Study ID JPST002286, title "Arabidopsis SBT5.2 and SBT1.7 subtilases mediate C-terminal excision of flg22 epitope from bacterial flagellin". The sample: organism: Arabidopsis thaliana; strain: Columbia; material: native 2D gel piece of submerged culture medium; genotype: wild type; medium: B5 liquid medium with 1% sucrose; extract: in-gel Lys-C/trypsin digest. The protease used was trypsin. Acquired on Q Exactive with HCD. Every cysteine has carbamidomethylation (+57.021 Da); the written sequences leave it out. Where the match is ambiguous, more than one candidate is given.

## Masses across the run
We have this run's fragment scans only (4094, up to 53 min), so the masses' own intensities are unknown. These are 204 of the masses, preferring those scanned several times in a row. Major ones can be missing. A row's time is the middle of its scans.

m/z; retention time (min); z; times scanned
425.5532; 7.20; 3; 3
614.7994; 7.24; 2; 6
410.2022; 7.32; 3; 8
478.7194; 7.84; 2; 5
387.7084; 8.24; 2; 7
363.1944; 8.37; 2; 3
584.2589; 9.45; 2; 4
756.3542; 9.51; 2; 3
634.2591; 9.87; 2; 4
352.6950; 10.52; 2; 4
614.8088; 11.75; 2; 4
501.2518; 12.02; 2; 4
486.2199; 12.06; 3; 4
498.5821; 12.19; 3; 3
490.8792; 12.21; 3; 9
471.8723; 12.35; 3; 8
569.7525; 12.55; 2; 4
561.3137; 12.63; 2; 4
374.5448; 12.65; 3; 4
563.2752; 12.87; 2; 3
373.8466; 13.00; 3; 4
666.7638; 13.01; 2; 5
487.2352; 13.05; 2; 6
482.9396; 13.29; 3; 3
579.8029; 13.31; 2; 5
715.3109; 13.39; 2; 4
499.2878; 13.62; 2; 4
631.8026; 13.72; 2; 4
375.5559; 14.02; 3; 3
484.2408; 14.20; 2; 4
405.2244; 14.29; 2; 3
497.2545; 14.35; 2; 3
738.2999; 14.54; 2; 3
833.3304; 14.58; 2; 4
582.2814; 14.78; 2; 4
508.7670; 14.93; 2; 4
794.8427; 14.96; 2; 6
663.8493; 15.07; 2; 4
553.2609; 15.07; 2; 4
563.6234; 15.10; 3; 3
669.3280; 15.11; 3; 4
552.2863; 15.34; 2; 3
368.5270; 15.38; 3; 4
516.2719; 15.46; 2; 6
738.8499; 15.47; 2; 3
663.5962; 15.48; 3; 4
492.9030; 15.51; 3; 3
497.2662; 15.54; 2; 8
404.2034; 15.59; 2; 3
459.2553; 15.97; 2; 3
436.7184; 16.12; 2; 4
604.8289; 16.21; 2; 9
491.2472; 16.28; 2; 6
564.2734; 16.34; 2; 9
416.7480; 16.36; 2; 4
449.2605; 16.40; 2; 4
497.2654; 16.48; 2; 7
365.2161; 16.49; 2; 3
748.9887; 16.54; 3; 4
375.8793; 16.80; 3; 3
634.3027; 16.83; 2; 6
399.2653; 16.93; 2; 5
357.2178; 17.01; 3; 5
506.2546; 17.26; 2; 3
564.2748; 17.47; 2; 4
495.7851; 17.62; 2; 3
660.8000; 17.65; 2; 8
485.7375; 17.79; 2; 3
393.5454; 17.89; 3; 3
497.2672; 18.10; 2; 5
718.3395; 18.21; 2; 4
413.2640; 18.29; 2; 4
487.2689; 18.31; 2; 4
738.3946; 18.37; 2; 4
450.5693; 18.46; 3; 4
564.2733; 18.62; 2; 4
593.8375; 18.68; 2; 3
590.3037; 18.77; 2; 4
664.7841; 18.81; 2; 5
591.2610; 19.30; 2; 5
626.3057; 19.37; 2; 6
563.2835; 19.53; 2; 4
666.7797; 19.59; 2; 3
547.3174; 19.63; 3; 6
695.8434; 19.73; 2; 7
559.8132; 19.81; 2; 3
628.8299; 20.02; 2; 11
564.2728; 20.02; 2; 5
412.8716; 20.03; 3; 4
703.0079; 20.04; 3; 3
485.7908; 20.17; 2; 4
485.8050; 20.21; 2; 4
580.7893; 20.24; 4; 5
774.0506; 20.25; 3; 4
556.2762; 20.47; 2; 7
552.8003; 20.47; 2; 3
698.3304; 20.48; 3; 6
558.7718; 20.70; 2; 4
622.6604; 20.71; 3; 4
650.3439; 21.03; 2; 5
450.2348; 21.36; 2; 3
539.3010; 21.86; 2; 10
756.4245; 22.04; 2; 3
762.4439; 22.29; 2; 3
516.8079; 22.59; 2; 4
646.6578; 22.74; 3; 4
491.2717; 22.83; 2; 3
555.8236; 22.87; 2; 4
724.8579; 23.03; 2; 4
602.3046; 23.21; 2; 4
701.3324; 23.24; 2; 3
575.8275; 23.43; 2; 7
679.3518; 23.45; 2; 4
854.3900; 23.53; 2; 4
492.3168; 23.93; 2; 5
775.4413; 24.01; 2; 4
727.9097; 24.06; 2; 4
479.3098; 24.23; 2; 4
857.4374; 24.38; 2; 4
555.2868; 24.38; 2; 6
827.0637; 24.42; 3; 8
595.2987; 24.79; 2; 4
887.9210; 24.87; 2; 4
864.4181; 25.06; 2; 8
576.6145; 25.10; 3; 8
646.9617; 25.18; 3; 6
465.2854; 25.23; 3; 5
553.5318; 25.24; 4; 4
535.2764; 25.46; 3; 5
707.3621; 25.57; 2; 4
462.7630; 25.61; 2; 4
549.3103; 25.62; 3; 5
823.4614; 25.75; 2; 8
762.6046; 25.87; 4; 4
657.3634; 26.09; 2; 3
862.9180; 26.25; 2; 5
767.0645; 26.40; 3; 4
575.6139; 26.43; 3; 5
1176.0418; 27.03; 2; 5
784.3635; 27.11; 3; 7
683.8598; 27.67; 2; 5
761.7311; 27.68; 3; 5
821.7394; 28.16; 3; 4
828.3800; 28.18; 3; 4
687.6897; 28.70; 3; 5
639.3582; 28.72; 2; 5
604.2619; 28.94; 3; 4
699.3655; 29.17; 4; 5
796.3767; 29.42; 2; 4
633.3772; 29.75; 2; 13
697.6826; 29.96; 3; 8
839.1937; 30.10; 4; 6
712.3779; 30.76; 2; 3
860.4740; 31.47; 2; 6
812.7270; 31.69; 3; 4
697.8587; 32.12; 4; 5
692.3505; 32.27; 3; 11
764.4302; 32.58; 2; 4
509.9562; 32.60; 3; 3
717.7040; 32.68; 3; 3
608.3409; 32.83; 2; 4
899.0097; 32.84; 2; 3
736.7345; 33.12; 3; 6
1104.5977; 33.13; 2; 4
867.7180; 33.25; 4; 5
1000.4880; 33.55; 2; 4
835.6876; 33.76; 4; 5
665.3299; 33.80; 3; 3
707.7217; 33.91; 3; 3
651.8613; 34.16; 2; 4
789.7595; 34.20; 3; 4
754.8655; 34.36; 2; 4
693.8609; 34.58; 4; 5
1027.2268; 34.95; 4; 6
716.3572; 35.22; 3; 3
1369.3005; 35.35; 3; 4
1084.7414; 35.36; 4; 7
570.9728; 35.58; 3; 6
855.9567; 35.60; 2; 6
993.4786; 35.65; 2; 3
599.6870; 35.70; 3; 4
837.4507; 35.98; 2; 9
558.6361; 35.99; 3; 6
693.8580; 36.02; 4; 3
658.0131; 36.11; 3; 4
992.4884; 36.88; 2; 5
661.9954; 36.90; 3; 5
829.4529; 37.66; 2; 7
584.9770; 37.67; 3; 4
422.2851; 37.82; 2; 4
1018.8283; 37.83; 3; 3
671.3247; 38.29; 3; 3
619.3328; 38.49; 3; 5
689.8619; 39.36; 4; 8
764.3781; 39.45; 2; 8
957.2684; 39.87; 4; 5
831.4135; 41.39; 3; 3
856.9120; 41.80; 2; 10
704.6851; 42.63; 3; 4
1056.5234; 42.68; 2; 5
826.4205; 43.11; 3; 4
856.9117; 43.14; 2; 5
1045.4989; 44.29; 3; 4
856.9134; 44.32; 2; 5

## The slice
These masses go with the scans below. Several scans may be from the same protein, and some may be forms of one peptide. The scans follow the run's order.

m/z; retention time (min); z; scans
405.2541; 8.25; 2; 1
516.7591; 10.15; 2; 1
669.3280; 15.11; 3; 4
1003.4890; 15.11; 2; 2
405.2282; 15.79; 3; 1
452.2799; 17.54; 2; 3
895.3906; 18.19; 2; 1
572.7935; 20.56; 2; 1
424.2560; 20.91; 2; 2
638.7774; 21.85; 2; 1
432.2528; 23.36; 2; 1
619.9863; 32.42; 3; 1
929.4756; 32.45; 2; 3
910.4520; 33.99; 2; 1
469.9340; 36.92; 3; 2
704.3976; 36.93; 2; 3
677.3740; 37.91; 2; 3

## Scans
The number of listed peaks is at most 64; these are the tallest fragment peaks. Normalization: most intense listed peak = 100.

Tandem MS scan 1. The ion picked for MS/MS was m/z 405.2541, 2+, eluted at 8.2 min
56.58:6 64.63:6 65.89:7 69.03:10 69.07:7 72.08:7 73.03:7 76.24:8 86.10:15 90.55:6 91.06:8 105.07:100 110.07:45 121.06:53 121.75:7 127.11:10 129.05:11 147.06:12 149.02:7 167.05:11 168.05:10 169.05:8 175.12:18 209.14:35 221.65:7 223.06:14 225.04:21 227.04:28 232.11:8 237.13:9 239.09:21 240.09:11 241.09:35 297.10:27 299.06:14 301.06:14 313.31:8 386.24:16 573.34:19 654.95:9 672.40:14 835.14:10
Proposed peptide: none found

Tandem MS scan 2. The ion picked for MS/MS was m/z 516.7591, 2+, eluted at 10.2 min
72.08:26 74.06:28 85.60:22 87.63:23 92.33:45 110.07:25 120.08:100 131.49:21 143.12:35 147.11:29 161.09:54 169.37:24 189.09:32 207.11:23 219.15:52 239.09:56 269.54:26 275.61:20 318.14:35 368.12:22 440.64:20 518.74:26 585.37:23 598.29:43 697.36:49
Proposed peptide: TSFVQDAHK
Assignment confidence: almost certain, 99%
Competing matches: none
Marked peaks: 72.08: imm V | 74.06: a1 | 110.07: imm H | 120.08: imm F | 147.11: y1 | 161.09: a2 | 189.09: b2 | 318.14: b3-H2O | 598.29: y5 | 697.36: y6

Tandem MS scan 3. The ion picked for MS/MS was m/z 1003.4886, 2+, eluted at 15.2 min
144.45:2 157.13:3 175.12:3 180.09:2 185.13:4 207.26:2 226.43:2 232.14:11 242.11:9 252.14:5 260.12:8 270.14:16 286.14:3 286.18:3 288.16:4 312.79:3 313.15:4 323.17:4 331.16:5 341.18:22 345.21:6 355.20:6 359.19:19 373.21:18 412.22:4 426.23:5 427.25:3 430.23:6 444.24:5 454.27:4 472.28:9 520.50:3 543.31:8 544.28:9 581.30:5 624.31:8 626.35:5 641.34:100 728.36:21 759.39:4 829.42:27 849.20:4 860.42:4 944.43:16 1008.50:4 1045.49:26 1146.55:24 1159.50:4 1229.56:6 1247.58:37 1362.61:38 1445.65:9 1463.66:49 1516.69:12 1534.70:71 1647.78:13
Proposed peptide: VSTAIATDTTTDTSPPSQGR
Assignment confidence: almost certain, 99%
Competing matches: none
Marked peaks: 157.13: int(AI-CO) | 175.12: y1 | 185.13: int(AI) | 232.14: y2 | 242.11: int(STA-H2O) | 260.12: int(STA) | 270.14: b3-H2O | 286.14: int(TSP) | 286.18: int(TAI) | 288.16: b3 | 313.15: int(PSQ) | 341.18: b4-H2O | 359.19: b4 | 373.21: int(STAI) | 454.27: b5-H2O | 472.28: b5 | 543.31: b6 | 544.28: y5 | 624.31: y6-NH3 | 626.35: b7-H2O | 641.34: y6 | 728.36: y7 | 759.39: b8 | 829.42: y8 | 944.43: y9 | 1045.49: y10 | 1146.55: y11 | 1229.56: y12-H2O | 1247.58: y12 | 1362.61: y13 | 1445.65: y14-H2O | 1463.66: y14 | 1516.69: y15-H2O | 1534.70: y15 | 1647.78: y16

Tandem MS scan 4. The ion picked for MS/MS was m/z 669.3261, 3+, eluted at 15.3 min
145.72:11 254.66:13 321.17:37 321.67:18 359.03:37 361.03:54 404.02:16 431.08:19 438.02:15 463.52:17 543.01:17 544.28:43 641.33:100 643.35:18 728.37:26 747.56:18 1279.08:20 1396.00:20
The same neutral mass as scan 3, in a different charge state and at about the same time. The peaks in common include scan 3's y5, y6 and y7.
Proposed peptide: VSTAIATDTTTDTSPPSQGR
Assignment confidence: about even, 60%
Competing matches: none
Marked peaks: 321.17: y6 2+ | 544.28: y5 | 641.33: y6 | 728.37: y7

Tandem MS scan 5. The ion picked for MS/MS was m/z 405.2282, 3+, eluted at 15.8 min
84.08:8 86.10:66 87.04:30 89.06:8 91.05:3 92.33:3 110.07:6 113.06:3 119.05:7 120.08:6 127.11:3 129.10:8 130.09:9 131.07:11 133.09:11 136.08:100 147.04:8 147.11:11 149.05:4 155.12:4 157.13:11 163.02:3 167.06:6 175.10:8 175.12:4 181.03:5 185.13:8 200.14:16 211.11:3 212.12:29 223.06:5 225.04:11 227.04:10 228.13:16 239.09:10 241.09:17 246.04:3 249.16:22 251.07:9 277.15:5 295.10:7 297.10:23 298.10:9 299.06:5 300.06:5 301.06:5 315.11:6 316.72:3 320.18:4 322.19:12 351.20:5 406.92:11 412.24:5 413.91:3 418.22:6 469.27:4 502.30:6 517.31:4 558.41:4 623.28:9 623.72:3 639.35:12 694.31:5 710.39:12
Proposed peptide: YLNLAHNQLK
Assignment confidence: almost certain, 99%
Competing matches: none
Marked peaks: 84.08: imm K-NH3 | 86.10: imm L/I | 110.07: imm H | 129.10: y1-H2O | 130.09: y1-NH3 | 136.08: imm Y | 147.11: y1 | 249.16: a2 | 277.15: b2 | 320.18: y5 2+ | 322.19: int(LAH) | 412.24: y7 2+ | 469.27: y8 2+ | 502.30: y4 | 639.35: y5 | 710.39: y6

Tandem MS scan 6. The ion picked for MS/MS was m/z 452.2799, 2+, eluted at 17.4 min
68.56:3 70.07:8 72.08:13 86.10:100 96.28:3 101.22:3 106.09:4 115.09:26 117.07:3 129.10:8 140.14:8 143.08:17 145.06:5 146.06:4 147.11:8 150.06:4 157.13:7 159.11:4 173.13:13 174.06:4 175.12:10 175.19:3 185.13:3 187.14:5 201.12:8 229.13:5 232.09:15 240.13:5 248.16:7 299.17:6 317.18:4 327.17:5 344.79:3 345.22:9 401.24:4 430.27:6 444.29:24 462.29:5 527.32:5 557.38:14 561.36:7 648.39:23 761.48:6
Proposed peptide: AAISVTLTK
Assignment confidence: almost certain, 99%
Competing matches: none
Marked peaks: 72.08: imm V | 86.10: imm L/I | 115.09: a2 | 129.10: y1-H2O | 143.08: b2 | 147.11: y1 | 157.13: int(AI-CO) | 173.13: int(IS-CO) | 185.13: int(AI) | 201.12: int(IS) | 248.16: y2 | 462.29: y4 | 561.36: y5 | 648.39: y6 | 761.48: y7

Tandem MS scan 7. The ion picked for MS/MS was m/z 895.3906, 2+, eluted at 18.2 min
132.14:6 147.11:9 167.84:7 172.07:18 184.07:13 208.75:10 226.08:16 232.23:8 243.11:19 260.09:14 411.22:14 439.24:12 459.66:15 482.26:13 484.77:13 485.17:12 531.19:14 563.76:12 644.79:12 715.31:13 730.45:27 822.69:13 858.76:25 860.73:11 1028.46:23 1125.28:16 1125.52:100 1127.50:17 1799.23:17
Proposed peptide: NGASGDYPGCTDLAYTK
Assignment confidence: almost certain, 99%
Competing matches: none
Marked peaks: 147.11: y1 | 172.07: b2 | 226.08: b3-NH3 | 243.11: b3 | 260.09: int(SGD) | 411.22: y3 | 482.26: y4 | 531.19: int(PGCTD) | 644.79: y11 2+ | 1028.46: y9 | 1125.52: y10

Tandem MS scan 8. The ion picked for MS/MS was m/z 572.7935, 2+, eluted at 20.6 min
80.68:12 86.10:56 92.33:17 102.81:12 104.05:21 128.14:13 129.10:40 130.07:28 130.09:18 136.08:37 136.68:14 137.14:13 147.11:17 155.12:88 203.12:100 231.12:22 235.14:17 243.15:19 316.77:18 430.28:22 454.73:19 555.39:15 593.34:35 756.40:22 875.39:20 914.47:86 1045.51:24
Proposed peptide: VMSAYYLAAR
Assignment confidence: almost certain, 99%
Competing matches: none
Marked peaks: 86.10: imm L/I | 104.05: imm M | 136.08: imm Y | 203.12: a2 | 231.12: b2 | 430.28: y4 | 593.34: y5 | 756.40: y6 | 914.47: y8 | 1045.51: y9

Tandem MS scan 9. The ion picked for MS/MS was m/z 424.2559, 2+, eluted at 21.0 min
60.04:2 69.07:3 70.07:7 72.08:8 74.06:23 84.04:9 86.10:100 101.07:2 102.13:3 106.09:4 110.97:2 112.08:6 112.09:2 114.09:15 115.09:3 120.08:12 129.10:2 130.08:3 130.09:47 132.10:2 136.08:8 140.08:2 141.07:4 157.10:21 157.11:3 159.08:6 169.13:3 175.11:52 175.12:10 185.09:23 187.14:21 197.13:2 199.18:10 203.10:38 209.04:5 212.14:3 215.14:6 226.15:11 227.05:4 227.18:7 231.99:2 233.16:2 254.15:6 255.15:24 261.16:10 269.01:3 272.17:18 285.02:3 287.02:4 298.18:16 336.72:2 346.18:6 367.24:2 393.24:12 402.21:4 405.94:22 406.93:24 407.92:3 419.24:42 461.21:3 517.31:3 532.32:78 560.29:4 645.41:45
Proposed peptide: TTILFPR
Assignment confidence: almost certain, 99%
Competing matches: none
Marked peaks: 70.07: imm P | 74.06: a1 | 86.10: imm L/I | 112.09: imm R-NH3 | 120.08: imm F | 157.11: y1-H2O | 175.11: a2 | 175.12: y1 | 185.09: b2-H2O | 187.14: int(TI-CO) | 197.13: int(TI-H2O) | 199.18: int(IL-CO) | 203.10: b2 | 215.14: int(TI) | 227.18: int(IL) | 233.16: int(LF-CO) | 255.15: y2-NH3 | 261.16: int(LF) | 272.17: y2 | 298.18: b3-H2O | 402.21: y3-NH3 | 419.24: y3 | 532.32: y4 | 645.41: y5

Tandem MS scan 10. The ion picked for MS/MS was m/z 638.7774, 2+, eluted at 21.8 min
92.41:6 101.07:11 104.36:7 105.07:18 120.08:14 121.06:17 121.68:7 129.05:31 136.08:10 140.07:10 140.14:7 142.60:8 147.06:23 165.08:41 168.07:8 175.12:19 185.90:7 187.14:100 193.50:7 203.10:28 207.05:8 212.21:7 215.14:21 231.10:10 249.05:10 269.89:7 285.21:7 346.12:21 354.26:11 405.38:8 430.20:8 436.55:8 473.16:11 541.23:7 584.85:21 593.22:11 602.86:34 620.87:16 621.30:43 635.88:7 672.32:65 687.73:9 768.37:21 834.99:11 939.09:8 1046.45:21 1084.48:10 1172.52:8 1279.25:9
Proposed peptide: TEDYFPYADR
Assignment confidence: almost certain, 99%
Competing matches: none
Marked peaks: 120.08: imm F | 136.08: imm Y | 175.12: y1 | 203.10: a2 | 231.10: b2 | 346.12: b3 | 621.30: y5 | 768.37: y6 | 1046.45: y8

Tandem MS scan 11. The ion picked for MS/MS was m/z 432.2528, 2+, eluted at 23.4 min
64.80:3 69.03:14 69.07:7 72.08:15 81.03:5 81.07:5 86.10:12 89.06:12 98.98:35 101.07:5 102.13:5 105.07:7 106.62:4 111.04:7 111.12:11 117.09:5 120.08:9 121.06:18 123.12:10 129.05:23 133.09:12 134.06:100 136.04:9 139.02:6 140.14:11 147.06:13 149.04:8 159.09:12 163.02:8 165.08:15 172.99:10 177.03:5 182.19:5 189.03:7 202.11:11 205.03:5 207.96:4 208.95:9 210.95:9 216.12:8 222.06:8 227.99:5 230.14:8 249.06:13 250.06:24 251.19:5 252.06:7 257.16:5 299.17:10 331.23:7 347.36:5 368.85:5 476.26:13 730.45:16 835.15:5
Proposed peptide: no confident match

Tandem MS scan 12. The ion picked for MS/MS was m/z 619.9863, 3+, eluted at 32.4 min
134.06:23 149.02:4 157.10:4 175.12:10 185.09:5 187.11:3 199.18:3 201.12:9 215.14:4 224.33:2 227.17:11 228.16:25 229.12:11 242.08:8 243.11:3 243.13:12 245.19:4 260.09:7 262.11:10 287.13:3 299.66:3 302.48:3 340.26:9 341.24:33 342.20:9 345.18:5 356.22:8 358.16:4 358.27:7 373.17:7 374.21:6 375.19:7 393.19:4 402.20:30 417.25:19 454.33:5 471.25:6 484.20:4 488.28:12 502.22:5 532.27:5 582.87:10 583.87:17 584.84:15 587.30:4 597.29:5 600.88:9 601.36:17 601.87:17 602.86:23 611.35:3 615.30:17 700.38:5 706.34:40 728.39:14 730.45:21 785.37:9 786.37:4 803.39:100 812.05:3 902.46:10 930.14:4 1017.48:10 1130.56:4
Proposed peptide: GSDIELILDVPSSDLER
Assignment confidence: almost certain, 99%
Competing matches: none
Marked peaks: 157.10: int(PS-CO) | 175.12: y1 | 185.09: int(PS) | 199.18: int(LI-CO) | 201.12: int(DI-CO) | 215.14: int(IE-CO) | 227.17: int(LI) | 229.12: int(DI) | 242.08: b3-H2O | 243.13: int(IE) | 260.09: b3 | 287.13: y2-NH3 | 340.26: int(LIL) | 342.20: int(ILD) | 345.18: a4 | 356.22: int(IEL) | 358.16: int(DIE) | 373.17: b4 | 393.19: y7-H2O 2+ | 402.20: y7 2+ | 417.25: y3 | 471.25: int(DIEL) | 484.20: b5-H2O | 502.22: b5 | 532.27: y4 | 587.30: a6 | 597.29: b6-H2O | 615.30: b6 | 706.34: y6 | 785.37: y7-H2O | 786.37: y7-NH3 | 803.39: y7 | 902.46: y8 | 1017.48: y9

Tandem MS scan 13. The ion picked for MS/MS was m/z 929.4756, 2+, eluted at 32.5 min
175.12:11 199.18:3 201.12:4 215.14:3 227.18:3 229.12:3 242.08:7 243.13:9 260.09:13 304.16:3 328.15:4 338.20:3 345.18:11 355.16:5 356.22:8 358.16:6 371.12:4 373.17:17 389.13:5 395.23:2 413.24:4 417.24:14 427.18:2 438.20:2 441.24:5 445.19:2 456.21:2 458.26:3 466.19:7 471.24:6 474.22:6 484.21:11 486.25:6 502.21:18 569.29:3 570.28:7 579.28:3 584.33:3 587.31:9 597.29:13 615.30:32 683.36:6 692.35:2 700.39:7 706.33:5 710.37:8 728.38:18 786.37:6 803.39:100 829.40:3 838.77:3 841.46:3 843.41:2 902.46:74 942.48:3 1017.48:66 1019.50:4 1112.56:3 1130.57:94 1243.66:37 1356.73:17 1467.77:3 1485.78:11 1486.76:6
The same neutral mass as scan 12, at another charge and at about the same time. Shared peaks include that scan's b5, b6, y1, y3, y6, y7, y8 and y9.
Proposed peptide: GSDIELILDVPSSDLER
Assignment confidence: almost certain, 99%
Competing matches: none
Marked peaks: 175.12: y1 | 199.18: int(LI-CO) | 201.12: int(DI-CO) | 215.14: int(IE-CO) | 227.18: int(LI) | 229.12: int(DI) | 242.08: b3-H2O | 243.13: int(IE) | 260.09: b3 | 304.16: y2 | 338.20: int(IEL-H2O) | 345.18: a4 | 355.16: b4-H2O | 356.22: int(IEL) | 358.16: int(DIE) | 373.17: b4 | 417.24: y3 | 445.19: int(SDIE) | 471.24: int(DIEL) | 474.22: a5 | 484.21: b5-H2O | 502.21: b5 | 587.31: a6 | 597.29: b6-H2O | 615.30: b6 | 700.39: a7 | 706.33: y6 | 710.37: b7-H2O | 728.38: b7 | 803.39: y7 | 841.46: b8 | 902.46: y8 | 1017.48: y9 | 1112.56: y10-H2O | 1130.57: y10 | 1243.66: y11 | 1356.73: y12 | 1467.77: y13-H2O | 1485.78: y13

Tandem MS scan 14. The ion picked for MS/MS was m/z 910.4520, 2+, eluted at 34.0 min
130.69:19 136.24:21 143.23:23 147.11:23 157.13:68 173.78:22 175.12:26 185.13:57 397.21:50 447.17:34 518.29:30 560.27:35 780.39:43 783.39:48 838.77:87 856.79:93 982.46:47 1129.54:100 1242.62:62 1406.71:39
Proposed peptide: AIETYIFAMFDENKK
Assignment confidence: almost certain, 99%
Competing matches: none
Marked peaks: 147.11: y1 | 157.13: a2 | 185.13: b2 | 397.21: b4-H2O | 518.29: y4 | 560.27: b5-H2O | 780.39: y6 | 982.46: y8 | 1129.54: y9 | 1242.62: y10

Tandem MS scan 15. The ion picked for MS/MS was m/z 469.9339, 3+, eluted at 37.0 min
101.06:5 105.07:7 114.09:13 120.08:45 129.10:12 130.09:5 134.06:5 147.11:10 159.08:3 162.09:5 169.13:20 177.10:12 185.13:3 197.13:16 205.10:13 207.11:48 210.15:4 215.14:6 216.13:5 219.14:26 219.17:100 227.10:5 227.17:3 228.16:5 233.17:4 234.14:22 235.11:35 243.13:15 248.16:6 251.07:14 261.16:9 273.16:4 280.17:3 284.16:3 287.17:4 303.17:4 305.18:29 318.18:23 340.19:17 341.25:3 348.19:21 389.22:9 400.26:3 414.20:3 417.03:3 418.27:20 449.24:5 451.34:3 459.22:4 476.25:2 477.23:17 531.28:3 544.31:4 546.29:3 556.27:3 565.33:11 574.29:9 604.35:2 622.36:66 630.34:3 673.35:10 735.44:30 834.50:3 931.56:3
Proposed peptide: SFLEPVIGFLASK
Assignment confidence: almost certain, 99%
Competing matches: none
Marked peaks: 120.08: imm F | 129.10: y1-H2O | 130.09: y1-NH3 | 147.11: y1 | 159.08: int(AS) | 169.13: int(PV-CO) | 177.10: int(GF-CO) | 185.13: int(LA) | 197.13: int(PV) | 205.10: int(GF) | 207.11: a2 | 215.14: int(LE-CO) | 216.13: y2-H2O | 227.10: int(EP) | 233.17: int(FL-CO) | 234.14: y2 | 235.11: b2 | 243.13: int(LE) | 261.16: int(FL) | 287.17: y3-H2O | 303.17: y6-NH3 2+ | 305.18: y3 | 318.18: int(IGF) | 340.19: int(LEP) | 348.19: b3 | 389.22: int(GFLA) | 400.26: y4-H2O | 418.27: y4 | 449.24: a4 | 459.22: b4-H2O | 477.23: b4 | 546.29: a5 | 556.27: b5-H2O | 565.33: y5 | 574.29: b5 | 604.35: y6-H2O | 622.36: y6 | 673.35: b6 | 735.44: y7 | 834.50: y8 | 931.56: y9

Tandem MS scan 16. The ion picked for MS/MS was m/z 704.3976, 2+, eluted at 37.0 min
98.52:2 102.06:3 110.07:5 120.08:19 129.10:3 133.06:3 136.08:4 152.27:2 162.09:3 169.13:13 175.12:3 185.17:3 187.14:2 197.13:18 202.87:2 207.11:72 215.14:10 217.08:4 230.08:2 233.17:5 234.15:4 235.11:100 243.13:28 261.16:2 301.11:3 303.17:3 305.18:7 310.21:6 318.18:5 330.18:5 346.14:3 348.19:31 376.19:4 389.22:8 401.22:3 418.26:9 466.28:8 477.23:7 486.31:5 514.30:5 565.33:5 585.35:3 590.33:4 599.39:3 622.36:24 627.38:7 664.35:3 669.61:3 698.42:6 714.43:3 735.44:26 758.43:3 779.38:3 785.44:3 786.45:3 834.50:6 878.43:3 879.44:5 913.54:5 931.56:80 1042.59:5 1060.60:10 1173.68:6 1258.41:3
The same neutral mass as scan 15, in a different charge state and at about the same time. The peaks in common include that scan's y2, y3, y4, y5, y6, y7, y8 and y9.
Proposed peptide: SFLEPVIGFLASK
Assignment confidence: almost certain, 99%
Competing matches: none
Marked peaks: 102.06: imm E | 120.08: imm F | 129.10: y1-H2O | 169.13: int(PV-CO) | 197.13: int(PV) | 207.11: a2 | 215.14: int(LE-CO) | 233.17: int(FL-CO) | 234.15: y2 | 235.11: b2 | 243.13: int(LE) | 261.16: int(FL) | 303.17: y6-NH3 2+ | 305.18: y3 | 310.21: int(PVI) | 318.18: int(IGF) | 330.18: b3-H2O | 348.19: b3 | 389.22: int(GFLA) | 418.26: y4 | 466.28: y9 2+ | 477.23: b4 | 514.30: int(PVIGF) | 565.33: y5 | 622.36: y6 | 627.38: int(PVIGFL) | 735.44: y7 | 786.45: b7 | 834.50: y8 | 913.54: y9-H2O | 931.56: y9 | 1042.59: y10-H2O | 1060.60: y10 | 1173.68: y11

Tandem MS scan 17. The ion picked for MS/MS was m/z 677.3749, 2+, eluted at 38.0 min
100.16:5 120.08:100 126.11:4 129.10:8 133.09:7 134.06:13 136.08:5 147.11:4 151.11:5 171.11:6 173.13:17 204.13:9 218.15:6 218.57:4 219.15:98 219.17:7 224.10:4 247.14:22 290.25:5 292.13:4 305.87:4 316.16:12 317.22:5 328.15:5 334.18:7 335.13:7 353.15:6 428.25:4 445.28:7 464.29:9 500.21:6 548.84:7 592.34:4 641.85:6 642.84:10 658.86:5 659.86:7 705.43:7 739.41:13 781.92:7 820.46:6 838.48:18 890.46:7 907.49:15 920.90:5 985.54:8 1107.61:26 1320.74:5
Proposed peptide: FVSLSDFLNLAK
Assignment confidence: almost certain, 99%
Competing matches: none
Marked peaks: 120.08: imm F | 129.10: y1-H2O | 147.11: y1 | 218.15: y2 | 219.15: a2 | 247.14: b2 | 316.16: b3-H2O | 334.18: b3 | 428.25: y4-NH3 | 445.28: y4 | 705.43: y6 | 820.46: y7 | 890.46: y8-NH3 | 907.49: y8 | 1107.61: y10

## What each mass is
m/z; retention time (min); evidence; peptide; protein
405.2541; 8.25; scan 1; no label; -
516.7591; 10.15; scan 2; TSFVQDAHK; GDPDL4
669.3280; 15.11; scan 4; VSTAIATDTTTDTSPPSQGR (uncertain); BG2, if the peptide is right
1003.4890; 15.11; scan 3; VSTAIATDTTTDTSPPSQGR; BG2
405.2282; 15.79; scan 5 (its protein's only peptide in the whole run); YLNLAHNQLK; SRF7 (rests on one peptide)
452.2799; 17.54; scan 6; AAISVTLTK; hypothetical protein (A0A654EDD7)
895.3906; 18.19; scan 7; NGASGDYPGCTDLAYTK; GDPDL4
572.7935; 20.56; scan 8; VMSAYYLAAR; At5g13980
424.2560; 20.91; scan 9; TTILFPR; Eukaryotic aspartyl protease family protein (Q84WU7)
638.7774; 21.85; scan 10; TEDYFPYADR; At5g13980
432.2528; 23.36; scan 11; no label; -
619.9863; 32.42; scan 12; GSDIELILDVPSSDLER; BG2
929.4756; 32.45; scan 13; GSDIELILDVPSSDLER; BG2
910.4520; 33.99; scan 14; AIETYIFAMFDENKK; BG2
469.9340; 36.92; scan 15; SFLEPVIGFLASK; BG2
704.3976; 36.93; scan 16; SFLEPVIGFLASK; BG2
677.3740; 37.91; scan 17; FVSLSDFLNLAK; GDPDL4

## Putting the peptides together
- Scans 2, 7 and 17: 3 peptides of Glycerophosphodiester phosphodiesterase GDPDL4 (GDPDL4, Q9FJ62, Arabidopsis thaliana). These scans cover residues 287-295, 371-387 and 482-493 of its 766 residues.
- Scans 3, 12, 13, 14, 15 and 16: 4 peptides of Glucan endo-1,3-beta-glucosidase, acidic isoform (BG2, P33157, Arabidopsis thaliana). These scans cover residues 76-92, 154-173, 180-192 and 301-315 of its 339 residues. Scan 4 may belong here too.
- Scans 8 and 10: 2 peptides of Probable alpha-mannosidase At5g13980 (At5g13980, Q8LPJ3, Arabidopsis thaliana). These scans cover residues 343-352 and 373-382 of its 1024 residues.